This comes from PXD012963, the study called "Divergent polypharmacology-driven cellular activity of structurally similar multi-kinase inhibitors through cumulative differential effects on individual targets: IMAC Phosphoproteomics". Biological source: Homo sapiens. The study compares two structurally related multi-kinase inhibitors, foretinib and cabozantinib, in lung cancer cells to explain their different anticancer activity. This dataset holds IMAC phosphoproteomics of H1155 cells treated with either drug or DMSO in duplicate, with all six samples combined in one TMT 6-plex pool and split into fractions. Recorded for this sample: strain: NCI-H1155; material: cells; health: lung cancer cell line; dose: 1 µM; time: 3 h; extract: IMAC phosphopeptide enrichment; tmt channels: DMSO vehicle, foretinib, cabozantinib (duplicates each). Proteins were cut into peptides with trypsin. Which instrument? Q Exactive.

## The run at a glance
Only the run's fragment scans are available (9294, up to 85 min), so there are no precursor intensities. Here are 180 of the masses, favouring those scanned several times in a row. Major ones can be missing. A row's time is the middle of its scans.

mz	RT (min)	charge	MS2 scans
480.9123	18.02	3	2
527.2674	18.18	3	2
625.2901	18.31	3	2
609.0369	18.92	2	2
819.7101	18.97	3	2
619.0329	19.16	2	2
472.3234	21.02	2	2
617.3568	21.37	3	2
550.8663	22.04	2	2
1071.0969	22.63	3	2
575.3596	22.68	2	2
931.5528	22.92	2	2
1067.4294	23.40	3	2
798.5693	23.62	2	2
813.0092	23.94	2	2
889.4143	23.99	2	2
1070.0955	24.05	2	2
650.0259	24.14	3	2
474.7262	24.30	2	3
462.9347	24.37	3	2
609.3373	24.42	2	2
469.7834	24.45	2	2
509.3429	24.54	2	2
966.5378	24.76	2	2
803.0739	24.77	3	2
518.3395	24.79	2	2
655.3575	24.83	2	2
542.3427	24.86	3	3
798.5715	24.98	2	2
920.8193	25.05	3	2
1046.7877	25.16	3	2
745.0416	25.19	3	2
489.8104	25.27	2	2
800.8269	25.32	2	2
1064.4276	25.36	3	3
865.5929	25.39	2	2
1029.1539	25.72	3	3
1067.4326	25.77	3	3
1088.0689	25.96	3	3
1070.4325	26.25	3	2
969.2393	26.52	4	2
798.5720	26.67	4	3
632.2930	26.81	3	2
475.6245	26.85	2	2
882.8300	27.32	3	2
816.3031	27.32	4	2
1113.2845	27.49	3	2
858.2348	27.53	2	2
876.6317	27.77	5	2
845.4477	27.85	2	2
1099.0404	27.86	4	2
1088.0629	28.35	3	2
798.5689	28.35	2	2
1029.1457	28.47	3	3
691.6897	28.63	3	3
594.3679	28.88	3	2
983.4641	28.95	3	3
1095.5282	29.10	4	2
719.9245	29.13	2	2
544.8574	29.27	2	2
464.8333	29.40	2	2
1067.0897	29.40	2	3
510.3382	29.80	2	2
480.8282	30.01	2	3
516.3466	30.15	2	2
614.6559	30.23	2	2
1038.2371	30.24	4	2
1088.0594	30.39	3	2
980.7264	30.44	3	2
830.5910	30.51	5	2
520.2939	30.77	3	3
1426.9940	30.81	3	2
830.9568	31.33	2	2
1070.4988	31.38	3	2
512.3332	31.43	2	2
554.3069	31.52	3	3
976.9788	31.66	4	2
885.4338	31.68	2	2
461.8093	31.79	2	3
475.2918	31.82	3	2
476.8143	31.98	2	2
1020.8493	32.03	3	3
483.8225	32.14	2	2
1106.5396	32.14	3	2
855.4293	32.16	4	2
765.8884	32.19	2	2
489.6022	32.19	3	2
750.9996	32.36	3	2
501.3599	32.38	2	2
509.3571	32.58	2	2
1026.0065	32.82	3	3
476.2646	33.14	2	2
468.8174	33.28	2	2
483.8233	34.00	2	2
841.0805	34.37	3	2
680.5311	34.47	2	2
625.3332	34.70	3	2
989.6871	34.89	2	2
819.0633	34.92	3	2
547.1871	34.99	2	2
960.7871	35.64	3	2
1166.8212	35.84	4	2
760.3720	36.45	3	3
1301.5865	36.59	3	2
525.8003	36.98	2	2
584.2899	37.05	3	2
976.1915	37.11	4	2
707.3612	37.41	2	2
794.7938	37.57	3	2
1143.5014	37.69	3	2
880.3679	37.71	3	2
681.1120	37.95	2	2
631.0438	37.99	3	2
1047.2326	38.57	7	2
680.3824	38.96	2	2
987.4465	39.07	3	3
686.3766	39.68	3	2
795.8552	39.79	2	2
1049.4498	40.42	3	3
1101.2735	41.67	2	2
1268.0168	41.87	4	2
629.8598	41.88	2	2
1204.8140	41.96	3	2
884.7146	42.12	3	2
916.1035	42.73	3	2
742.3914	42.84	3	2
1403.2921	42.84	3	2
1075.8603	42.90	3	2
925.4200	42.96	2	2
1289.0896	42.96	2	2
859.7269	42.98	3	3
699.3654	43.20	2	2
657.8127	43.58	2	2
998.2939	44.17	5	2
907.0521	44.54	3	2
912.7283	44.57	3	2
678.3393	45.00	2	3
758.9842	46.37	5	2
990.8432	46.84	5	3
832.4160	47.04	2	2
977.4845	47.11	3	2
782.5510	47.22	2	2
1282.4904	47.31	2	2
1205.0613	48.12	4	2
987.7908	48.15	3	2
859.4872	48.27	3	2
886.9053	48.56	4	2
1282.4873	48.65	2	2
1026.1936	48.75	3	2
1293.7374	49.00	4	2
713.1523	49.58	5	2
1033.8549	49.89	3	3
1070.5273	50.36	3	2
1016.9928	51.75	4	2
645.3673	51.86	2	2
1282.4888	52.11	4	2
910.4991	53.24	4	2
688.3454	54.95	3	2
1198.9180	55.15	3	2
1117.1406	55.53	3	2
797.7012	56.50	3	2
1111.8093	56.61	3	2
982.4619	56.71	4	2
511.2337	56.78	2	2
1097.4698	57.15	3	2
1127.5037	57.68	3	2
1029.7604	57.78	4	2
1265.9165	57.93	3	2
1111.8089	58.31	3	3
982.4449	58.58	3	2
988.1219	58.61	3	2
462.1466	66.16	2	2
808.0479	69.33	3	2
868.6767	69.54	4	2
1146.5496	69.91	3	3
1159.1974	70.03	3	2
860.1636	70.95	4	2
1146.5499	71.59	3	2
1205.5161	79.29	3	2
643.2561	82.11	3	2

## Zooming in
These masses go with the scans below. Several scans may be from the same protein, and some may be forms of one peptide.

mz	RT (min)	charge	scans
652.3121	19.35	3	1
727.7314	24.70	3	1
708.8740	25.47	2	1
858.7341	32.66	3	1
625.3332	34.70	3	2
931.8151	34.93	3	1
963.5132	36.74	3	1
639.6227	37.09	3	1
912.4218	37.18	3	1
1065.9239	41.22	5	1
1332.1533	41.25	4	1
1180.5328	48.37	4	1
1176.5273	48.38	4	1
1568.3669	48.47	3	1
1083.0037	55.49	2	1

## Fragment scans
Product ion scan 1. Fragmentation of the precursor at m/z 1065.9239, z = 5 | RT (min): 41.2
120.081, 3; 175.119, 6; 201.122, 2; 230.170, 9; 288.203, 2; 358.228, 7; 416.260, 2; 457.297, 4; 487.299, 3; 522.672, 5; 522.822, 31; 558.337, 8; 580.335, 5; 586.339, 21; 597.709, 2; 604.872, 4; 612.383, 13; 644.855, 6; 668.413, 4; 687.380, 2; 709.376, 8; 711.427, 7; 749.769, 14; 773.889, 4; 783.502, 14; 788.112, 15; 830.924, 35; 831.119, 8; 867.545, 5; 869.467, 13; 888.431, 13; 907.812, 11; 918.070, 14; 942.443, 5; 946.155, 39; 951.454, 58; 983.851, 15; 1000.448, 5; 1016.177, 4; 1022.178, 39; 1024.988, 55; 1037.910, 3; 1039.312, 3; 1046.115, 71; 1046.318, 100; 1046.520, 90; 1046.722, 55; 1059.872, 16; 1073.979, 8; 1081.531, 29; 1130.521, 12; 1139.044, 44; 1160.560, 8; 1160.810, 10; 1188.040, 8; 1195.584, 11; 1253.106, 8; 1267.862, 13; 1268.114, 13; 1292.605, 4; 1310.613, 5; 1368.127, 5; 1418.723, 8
Peak labels: y15-H3PO4^2+ at 951.454, y16-H3PO4^2+ at 1024.988, y18-H3PO4^2+ at 1139.044, b20^3+ at 946.155, y12^2+ at 830.924, y7^2+ at 522.822, y17-H3PO4^2+ at 1081.531, b3 at 586.339, b21^3+ at 983.851, b16^3+ at 788.112, b8^2+ at 783.502, b11^2+ at 918.070, b15^3+ at 749.769, y13^2+ at 888.431, b11^3+ at 612.383, b18^3+ at 869.467, y17^2+ at 1130.521, y19-H3PO4^2+ at 1195.584, b19^3+ at 907.812, cleaved tag at 230.170, b20^2+ at 1418.723, y16^2+ at 1073.979, y5 at 558.337, y10^2+ at 709.376, y18^2+ at 1188.040, y20-H3PO4^2+ at 1253.106, b17^3+ at 831.119, b14^3+ at 711.427, b1 at 358.228, y9^2+ at 644.855, y1 at 175.119, y21-H3PO4^2+ at 1310.613, b10^2+ at 867.545, b8^3+ at 522.672, y8^2+ at 580.335, y15^2+ at 1000.448, y22-H3PO4^2+ at 1368.127, b13^3+ at 668.413, b2 at 457.297, b7^2+ at 604.872, y4 at 487.299, immonium F at 120.081, y2 at 288.203, y6 at 687.380, y3 at 416.260
Candidate peptides:
- (tmt)-QVEPPAK(tmt)K(tmt)PATPAEDDEDDDIDLFGS(ph)DNEEEDK(tmt)EAAQLR as its M+2 isotope (prob. 0.99)

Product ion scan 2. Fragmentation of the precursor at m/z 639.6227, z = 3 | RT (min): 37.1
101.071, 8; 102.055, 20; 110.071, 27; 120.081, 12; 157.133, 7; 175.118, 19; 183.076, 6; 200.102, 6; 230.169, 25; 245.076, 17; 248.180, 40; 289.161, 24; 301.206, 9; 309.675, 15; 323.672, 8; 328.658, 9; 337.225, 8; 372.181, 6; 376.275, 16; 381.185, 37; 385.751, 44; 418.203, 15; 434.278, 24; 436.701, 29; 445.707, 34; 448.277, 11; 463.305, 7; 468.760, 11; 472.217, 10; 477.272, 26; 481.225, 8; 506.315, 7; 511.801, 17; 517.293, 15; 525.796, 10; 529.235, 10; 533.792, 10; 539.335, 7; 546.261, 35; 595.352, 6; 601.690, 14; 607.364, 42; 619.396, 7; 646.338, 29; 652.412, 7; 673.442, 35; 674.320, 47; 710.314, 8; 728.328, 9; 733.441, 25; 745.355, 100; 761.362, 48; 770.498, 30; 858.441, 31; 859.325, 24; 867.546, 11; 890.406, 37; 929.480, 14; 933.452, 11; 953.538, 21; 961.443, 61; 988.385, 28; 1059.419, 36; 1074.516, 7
Peak labels: y6 at 745.355, b7-H3PO4 at 961.443, b5-H3PO4 at 761.362, y5 at 674.320, b6-H3PO4 at 890.406, b7 at 1059.419, y4 at 546.261, y7 at 858.441, b4-H3PO4 at 646.338, b6 at 988.385, cleaved tag at 230.169, y2 at 289.161, immonium E at 102.055, y1 at 175.118, ED internal at 245.076, y3 at 418.203, b3-H3PO4 at 517.293, y8 at 929.480, immonium F at 120.081, b2 at 448.277, y4-NH3 at 529.235, y6-NH3 at 728.328, b1 at 301.206, y5-H2O^2+ at 328.658, immonium Q at 101.071, AQ internal at 200.102
Candidate peptides:
- (tmt)-AFS(ph)EDEALAQQENR (prob. 0.99)

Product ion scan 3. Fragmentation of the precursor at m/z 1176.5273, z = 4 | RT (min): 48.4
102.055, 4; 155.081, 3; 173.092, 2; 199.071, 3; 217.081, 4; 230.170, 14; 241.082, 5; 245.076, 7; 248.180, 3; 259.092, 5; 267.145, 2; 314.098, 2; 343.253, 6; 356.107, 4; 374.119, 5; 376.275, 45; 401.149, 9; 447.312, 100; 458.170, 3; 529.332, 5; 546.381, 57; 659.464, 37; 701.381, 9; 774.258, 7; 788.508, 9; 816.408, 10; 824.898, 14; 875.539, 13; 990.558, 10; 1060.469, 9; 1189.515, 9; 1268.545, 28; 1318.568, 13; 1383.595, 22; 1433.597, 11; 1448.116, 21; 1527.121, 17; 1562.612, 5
Peak labels: y2 at 447.312, y3 at 546.381, y1 at 376.275, y4 at 659.464, b17^2+ at 1268.545, b19^2+ at 1383.595, b20^2+ at 1448.116, y13^2+ at 824.898, cleaved tag at 230.170, b9 at 1318.568, y6 at 875.539, b10 at 1433.597, y7 at 990.558, b5 at 816.408, b7 at 1060.469, y5 at 788.508, b8 at 1189.515, b4 at 701.381, PGMD internal at 401.149, DE internal at 245.076, b1 at 343.253, b2 at 529.332, EE-H2O internal at 241.082, DEE internal at 374.119, EE internal at 259.092, b11 at 1562.612, immonium E at 102.055, DEE-H2O internal at 356.107, SE internal at 217.081, GP internal at 155.081, SE-H2O internal at 199.071
Candidate peptides:
- (tmt)-LWGDDDEEEDEEEEDNK(tmt)TEETGPGMDEEDSELVAK(tmt) as its M+2 isotope (prob. 0.99)

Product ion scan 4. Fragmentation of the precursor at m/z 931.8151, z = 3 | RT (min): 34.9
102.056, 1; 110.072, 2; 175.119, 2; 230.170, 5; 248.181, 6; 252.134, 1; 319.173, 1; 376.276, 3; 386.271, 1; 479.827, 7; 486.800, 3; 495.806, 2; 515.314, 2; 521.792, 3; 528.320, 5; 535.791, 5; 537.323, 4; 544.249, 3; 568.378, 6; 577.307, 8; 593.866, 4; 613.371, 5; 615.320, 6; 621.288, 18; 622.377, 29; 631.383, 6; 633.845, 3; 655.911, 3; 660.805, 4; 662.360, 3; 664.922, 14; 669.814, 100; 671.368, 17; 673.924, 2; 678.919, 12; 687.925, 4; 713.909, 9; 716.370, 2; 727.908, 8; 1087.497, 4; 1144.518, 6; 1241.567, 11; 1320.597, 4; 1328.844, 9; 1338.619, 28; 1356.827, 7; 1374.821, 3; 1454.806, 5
Peak labels: y13^2+ at 669.814, b10-H3PO4^2+ at 622.377, y13 at 1338.619, y12^2+ at 621.288, b10^2+ at 671.368, b11-H3PO4^2+ at 678.919, y12 at 1241.567, b11^2+ at 727.908, b8-H2O^2+ at 577.307, b11-H3PO4 at 1356.827, y11 at 1144.518, y6 at 615.320, b3-H3PO4 at 568.378, cleaved tag at 230.170, b11 at 1454.806, b7^2+ at 535.791, b8-H3PO4^2+ at 537.323, y13-H2O^2+ at 660.805, y10 at 1087.497, b9-H3PO4^2+ at 593.866, y13-H2O at 1320.597, b7-H3PO4^2+ at 486.800, b10-H2O^2+ at 662.360, y10^2+ at 544.249, b9-H2O^2+ at 633.845, immonium H at 110.072, y1 at 175.119, y7 at 716.370, b1 at 386.271, PPG internal at 252.134, y3 at 319.173
Candidate peptides:
- (tmt)-RLS(ph)GPLHTLGIPPGPNC(cam)TPAQGSR as its M+1 isotope (prob. 0.95)

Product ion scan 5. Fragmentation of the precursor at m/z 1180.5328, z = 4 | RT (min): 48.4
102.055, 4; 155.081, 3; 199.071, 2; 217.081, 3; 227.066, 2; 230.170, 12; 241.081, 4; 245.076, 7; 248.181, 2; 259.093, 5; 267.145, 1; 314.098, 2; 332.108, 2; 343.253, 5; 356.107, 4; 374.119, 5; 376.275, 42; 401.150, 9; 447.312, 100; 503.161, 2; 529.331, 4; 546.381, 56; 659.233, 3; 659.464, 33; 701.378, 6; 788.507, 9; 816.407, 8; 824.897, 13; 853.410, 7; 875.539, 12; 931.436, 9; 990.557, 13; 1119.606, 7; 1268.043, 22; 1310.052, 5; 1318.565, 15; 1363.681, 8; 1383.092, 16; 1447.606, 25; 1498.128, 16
Peak labels: y2 at 447.312, y3 at 546.381, y1 at 376.275, y4 at 659.464, b9 at 1318.565, y7 at 990.557, y6 at 875.539, cleaved tag at 230.170, y5 at 788.507, b6 at 931.436, b5 at 816.407, y10 at 1363.681, y8 at 1119.606, DE internal at 245.076, b4 at 701.378, b1 at 343.253, DEE internal at 374.119, EE internal at 259.093, b2 at 529.331, immonium E at 102.055, EE-H2O internal at 241.081, DEE-H2O internal at 356.107, SE internal at 217.081, GP internal at 155.081, EDS-H2O internal at 314.098, EDS internal at 332.108, DEEE internal at 503.161, SE-H2O internal at 199.071, DE-H2O internal at 227.066
Candidate peptides:
- (tmt)-LWGDDDEEEDEEEEDNK(tmt)TEETGPGM(ox)DEEDSELVAK(tmt) as its M+2 isotope (prob. 0.80)
- (tmt)-LWGDDDEEEDEEEEDN(deam)K(tmt)TEETGPGM(ox)DEEDSELVAK(tmt) as its M+1 isotope (prob. 0.05)

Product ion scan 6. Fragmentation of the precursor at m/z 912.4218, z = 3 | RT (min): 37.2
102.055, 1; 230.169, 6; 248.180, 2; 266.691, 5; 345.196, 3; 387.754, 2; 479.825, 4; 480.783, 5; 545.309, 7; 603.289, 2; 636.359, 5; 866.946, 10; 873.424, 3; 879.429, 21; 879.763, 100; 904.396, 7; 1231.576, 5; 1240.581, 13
Peak labels: precursor-H3PO4^3+ isotope at 879.763, precursor-H3PO4^3+ at 879.429, y14-H3PO4^2+ at 866.946, b6 at 904.396, y7^2+ at 545.309, cleaved tag at 230.169, y9-H3PO4^2+ at 636.359, b19-H3PO4^2+ at 1231.576, y2^2+ at 266.691, y6^2+ at 480.783, b1 at 345.196, b4 at 603.289, y4^2+ at 387.754, immonium E at 102.055
Candidate peptides:
- (tmt)-DSGNWDTSGSELS(ph)EGELEK(tmt)R as its M+1 isotope (prob. 0.65)
- (tmt)-DSGNWDTS(ph)GSELSEGELEK(tmt)R as its M+1 isotope (prob. 0.10)
- (tmt)-DSGNWDTSGS(ph)ELSEGELEK(tmt)R as its M+1 isotope (prob. 0.10)

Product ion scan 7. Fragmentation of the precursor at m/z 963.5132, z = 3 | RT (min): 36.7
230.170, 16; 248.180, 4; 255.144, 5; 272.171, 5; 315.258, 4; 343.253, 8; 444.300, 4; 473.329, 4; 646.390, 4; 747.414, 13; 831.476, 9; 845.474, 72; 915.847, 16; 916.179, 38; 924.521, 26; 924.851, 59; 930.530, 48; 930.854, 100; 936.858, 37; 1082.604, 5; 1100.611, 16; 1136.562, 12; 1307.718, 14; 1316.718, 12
Peak labels: y14^2+ at 845.474, cleaved tag at 230.170, b9-H3PO4 at 1100.611, y12^2+ at 747.414, y11 at 1136.562, b6 at 831.476, b1 at 343.253, y2 at 272.171, y2-NH3 at 255.144, a1 at 315.258, b4 at 646.390, b2 at 444.300
Candidate peptides:
- (tmt)-LTTTGQVTS(ph)PVK(tmt)GASFVTSTNPR as its M+1 isotope (prob. 0.90)

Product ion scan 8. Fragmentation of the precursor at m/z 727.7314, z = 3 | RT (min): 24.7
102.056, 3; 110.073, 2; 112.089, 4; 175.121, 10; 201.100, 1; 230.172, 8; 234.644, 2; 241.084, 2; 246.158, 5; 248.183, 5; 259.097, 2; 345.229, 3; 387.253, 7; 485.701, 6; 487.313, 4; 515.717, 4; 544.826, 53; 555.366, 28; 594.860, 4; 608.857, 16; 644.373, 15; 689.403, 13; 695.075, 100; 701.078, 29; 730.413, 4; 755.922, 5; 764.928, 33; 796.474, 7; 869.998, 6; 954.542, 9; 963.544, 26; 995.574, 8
Peak labels: precursor-H3PO4^3+ at 695.075, b6^2+ at 544.826, b11-H3PO4^2+ at 764.928, y5 at 555.366, b7^2+ at 608.857, b8^2+ at 644.373, y1 at 175.121, y10-H3PO4 at 995.574, cleaved tag at 230.172, b3^2+ at 387.253, y8-H3PO4 at 796.474, b13-H3PO4^2+ at 869.998, y2 at 246.158, b10^2+ at 730.413, immonium R-NH3 at 112.089, b5^2+ at 487.313, y3 at 345.229, immonium E at 102.056
Candidate peptides:
- (tmt)-GK(tmt)ELSDQATAS(ph)PIVAR (prob. 0.98)

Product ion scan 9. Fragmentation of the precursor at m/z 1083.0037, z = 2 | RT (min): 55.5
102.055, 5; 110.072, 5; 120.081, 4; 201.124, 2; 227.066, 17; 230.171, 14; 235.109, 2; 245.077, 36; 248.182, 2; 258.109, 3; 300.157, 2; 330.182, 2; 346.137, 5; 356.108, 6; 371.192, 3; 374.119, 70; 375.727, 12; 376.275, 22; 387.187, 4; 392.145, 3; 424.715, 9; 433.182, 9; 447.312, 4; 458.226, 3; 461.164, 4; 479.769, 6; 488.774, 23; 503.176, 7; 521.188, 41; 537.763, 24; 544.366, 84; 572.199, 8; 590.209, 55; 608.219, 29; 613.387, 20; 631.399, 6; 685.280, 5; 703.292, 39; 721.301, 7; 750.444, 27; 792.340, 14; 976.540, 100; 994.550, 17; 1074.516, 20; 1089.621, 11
Peak labels: y7-H3PO4 at 976.540, y3 at 544.366, b3 at 374.119, b5-H2O at 590.209, b4 at 521.188, b6-H2O at 703.292, b2 at 245.077, b5 at 608.219, y5-H3PO4 at 750.444, y1 at 376.275, y4-H3PO4 at 613.387, y7 at 1074.516, b2-H2O at 227.066, b7 at 792.340, cleaved tag at 230.171, y8-H3PO4 at 1089.621, b6 at 721.301, b4-H2O at 503.176, b3-H2O at 356.108, immonium H at 110.072, a1 at 102.055, y2 at 447.312, immonium F at 120.081, SLAD internal at 387.187, LADA internal at 371.192, DEF internal at 392.145, ADA internal at 258.109, FS internal at 235.109, LAD internal at 300.157, SL internal at 201.124
Candidate peptides:
- (ac)-SDEFSLADALPEHS(ph)PAK(tmt) (prob. 0.99)

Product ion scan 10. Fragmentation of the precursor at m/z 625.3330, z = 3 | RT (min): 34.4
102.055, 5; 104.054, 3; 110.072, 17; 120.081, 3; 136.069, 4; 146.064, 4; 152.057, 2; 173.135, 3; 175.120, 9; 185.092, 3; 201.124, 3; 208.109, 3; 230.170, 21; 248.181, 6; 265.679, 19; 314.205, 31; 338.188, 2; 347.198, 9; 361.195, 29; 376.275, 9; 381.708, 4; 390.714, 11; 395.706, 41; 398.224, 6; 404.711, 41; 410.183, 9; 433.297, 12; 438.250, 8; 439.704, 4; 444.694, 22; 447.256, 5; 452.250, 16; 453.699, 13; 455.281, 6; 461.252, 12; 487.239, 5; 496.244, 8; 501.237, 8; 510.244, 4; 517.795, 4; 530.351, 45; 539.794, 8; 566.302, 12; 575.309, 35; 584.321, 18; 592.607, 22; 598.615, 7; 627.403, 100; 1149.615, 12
Peak labels: y4 at 627.403, y3 at 530.351, b6-H3PO4^2+ at 404.711, b9-H3PO4^2+ at 575.309, y4^2+ at 314.205, b5-H3PO4^2+ at 361.195, b6-H2O^2+ at 444.694, cleaved tag at 230.170, y3^2+ at 265.679, b4-H3PO4 at 584.321, immonium H at 110.072, b6^2+ at 453.699, y2 at 433.297, b7-H3PO4^2+ at 461.252, b9-H3PO4 at 1149.615, b5^2+ at 410.183, y1 at 376.275, b7-H2O^2+ at 501.237, b3-H3PO4 at 455.281, immonium E at 102.055, b7^2+ at 510.244, b8-H3PO4^2+ at 517.795, SL internal at 201.124
Candidate peptides:
- (tmt)-VGS(ph)EHSLLDPPGK(tmt) (prob. 0.99)

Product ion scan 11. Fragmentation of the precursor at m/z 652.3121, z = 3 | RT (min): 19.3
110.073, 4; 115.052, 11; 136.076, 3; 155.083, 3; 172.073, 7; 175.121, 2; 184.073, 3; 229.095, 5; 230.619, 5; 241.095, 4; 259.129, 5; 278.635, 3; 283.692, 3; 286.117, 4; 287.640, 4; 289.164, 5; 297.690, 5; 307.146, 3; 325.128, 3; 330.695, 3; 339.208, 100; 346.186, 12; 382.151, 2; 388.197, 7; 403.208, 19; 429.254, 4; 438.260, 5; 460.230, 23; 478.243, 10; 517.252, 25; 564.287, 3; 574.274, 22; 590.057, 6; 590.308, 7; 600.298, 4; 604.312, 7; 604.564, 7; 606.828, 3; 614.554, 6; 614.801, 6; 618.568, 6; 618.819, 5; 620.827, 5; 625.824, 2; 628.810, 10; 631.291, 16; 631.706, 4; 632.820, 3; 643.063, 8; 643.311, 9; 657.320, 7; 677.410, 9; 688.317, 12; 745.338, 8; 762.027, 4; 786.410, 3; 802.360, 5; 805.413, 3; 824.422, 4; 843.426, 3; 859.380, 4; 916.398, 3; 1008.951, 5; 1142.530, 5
Peak labels: y6 at 460.230, y7 at 574.274, y5 at 403.208, y8 at 631.291, y4 at 346.186, GGG internal at 172.073, GNG internal at 229.095, y6^2+ at 230.619, y3 at 289.164, y7^2+ at 287.640, GNGG internal at 286.117, y1 at 175.121
Candidate peptides:
- (ac)-M(ox)AAVAAT(ph)AAAK(tmt)GNGGGGGR (prob. 0.90)

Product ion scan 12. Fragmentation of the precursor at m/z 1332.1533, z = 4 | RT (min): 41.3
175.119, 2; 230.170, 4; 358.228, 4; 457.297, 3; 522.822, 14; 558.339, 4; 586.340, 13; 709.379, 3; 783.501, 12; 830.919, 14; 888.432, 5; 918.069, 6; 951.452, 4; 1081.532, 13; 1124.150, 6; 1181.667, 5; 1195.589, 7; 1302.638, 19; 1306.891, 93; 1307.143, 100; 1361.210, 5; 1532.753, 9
Peak labels: y12^2+ at 830.919, y7^2+ at 522.822, b3 at 586.340, y17-H3PO4^2+ at 1081.532, b8^2+ at 783.501, y19-H3PO4^2+ at 1195.589, b15^2+ at 1124.150, b11^2+ at 918.069, b19^2+ at 1361.210, b16^2+ at 1181.667, y13^2+ at 888.432, cleaved tag at 230.170, b1 at 358.228, y5 at 558.339, y15-H3PO4^2+ at 951.452, b2 at 457.297, y10^2+ at 709.379, y1 at 175.119
Candidate peptides:
- (tmt)-QVEPPAK(tmt)K(tmt)PATPAEDDEDDDIDLFGS(ph)DNEEEDK(tmt)EAAQLR as its M+2 isotope (prob. 0.90)

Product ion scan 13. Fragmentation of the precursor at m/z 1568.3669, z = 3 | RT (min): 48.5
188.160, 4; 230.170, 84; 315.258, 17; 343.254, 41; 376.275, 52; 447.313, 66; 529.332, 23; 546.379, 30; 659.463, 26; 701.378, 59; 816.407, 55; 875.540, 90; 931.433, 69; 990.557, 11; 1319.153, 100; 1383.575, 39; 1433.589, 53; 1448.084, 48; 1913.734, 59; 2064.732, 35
Peak labels: y20^2+ at 1319.153, y6 at 875.540, cleaved tag at 230.170, b6 at 931.433, y2 at 447.313, b4 at 701.378, b5 at 816.407, b10 at 1433.589, y1 at 376.275, b1 at 343.254, b19^2+ at 1383.575, y3 at 546.379, y4 at 659.463, b2 at 529.332, a1 at 315.258, y7 at 990.557
Candidate peptides:
- (tmt)-LWGDDDEEEDEEEEDNK(tmt)TEETGPGMDEEDSELVAK(tmt) as its M+2 isotope (prob. 0.90)

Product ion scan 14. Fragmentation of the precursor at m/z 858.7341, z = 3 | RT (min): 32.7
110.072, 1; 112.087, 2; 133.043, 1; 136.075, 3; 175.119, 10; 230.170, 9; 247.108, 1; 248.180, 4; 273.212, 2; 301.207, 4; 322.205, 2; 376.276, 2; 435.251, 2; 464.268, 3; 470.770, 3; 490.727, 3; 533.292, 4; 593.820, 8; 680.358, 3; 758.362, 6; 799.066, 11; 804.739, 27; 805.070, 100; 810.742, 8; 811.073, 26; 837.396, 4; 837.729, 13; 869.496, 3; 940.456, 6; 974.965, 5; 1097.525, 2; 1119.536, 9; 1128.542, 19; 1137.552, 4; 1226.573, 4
Peak labels: y1 at 175.119, cleaved tag at 230.170, b3-H3PO4 at 533.292, b1 at 301.207, precursor-CH4SO^3+ at 837.396, b9-H3PO4 at 1226.573, immonium Y at 136.075, y8^2+ at 470.770, b4-H3PO4 at 680.358, y7 at 869.496, b2 at 464.268, y7^2+ at 435.251, a1 at 273.212, b8-H3PO4 at 1097.525, immonium R-NH3 at 112.087, y5^2+ at 322.205, immonium C(cam) at 133.043
Candidate peptides:
- (tmt)-AYS(ph)FC(cam)GTVEYM(ox)APEVVNRR (prob. 0.85)

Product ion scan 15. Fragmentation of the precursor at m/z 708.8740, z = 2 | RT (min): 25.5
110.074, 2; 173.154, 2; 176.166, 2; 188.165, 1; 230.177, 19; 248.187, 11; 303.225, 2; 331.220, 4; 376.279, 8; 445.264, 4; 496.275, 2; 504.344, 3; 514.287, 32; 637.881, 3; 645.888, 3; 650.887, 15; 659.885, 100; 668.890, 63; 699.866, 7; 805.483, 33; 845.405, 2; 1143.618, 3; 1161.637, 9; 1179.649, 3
Peak labels: precursor-H3PO4^2+ at 659.885, y5 at 805.483, b3-H3PO4 at 514.287, y1 at 376.279, precursor-H2O^2+ at 699.866, b1 at 331.220, b2 at 445.264, y2 at 504.344, a1 at 303.225
Candidate peptides:
- (tmt)-TNS(ph)PGFQK(tmt) (prob. 0.99)

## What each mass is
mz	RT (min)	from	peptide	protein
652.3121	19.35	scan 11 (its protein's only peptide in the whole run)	(ac)-M(ox)AAVAAT(ph)AAAK(tmt)GNGGGGGR	HACD2 (rests on one peptide)
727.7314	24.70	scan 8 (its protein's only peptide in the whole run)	(tmt)-GK(tmt)ELSDQATAS(ph)PIVAR	WDR44 (rests on one peptide)
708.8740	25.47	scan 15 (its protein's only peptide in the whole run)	(tmt)-TNS(ph)PGFQK(tmt)	RBM26 (rests on one peptide)
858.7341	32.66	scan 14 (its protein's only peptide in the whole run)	(tmt)-AYS(ph)FC(cam)GTVEYM(ox)APEVVNRR	RPS6KA3 (or a close relative) (rests on one peptide)
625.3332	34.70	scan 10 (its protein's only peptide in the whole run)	(tmt)-VGS(ph)EHSLLDPPGK(tmt)	ERBIN (rests on one peptide)
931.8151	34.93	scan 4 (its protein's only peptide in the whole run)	(tmt)-RLS(ph)GPLHTLGIPPGPNC(cam)TPAQGSR as its M+1 isotope	KIF18B (rests on one peptide)
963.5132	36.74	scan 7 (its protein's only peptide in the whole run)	(tmt)-LTTTGQVTS(ph)PVK(tmt)GASFVTSTNPR as its M+1 isotope	LIG3 (rests on one peptide)
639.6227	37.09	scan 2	(tmt)-AFS(ph)EDEALAQQENR	ARHGAP39
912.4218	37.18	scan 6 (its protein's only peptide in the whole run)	(tmt)-DSGNWDTSGSELS(ph)EGELEK(tmt)R as its M+1 isotope (site uncertain)	PRPF40A (rests on one peptide)
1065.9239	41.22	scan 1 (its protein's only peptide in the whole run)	(tmt)-QVEPPAK(tmt)K(tmt)PATPAEDDEDDDIDLFGS(ph)DNEEEDK(tmt)EAAQLR as its M+2 isotope	EEF1D (or a close relative) (rests on one peptide)
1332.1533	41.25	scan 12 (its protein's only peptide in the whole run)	(tmt)-QVEPPAK(tmt)K(tmt)PATPAEDDEDDDIDLFGS(ph)DNEEEDK(tmt)EAAQLR as its M+2 isotope	EEF1D (or a close relative) (rests on one peptide)
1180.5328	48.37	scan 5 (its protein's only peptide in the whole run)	(tmt)-LWGDDDEEEDEEEEDNK(tmt)TEETGPGM(ox)DEEDSELVAK(tmt) as its M+2 isotope (uncertain)	MDN1 (rests on one peptide)
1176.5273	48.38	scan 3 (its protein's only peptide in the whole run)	(tmt)-LWGDDDEEEDEEEEDNK(tmt)TEETGPGMDEEDSELVAK(tmt) as its M+2 isotope	MDN1 (rests on one peptide)
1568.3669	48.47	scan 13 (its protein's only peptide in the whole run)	(tmt)-LWGDDDEEEDEEEEDNK(tmt)TEETGPGMDEEDSELVAK(tmt) as its M+2 isotope	MDN1 (rests on one peptide)
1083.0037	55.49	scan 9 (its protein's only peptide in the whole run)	(ac)-SDEFSLADALPEHS(ph)PAK(tmt)	MAPK1IP1L (rests on one peptide)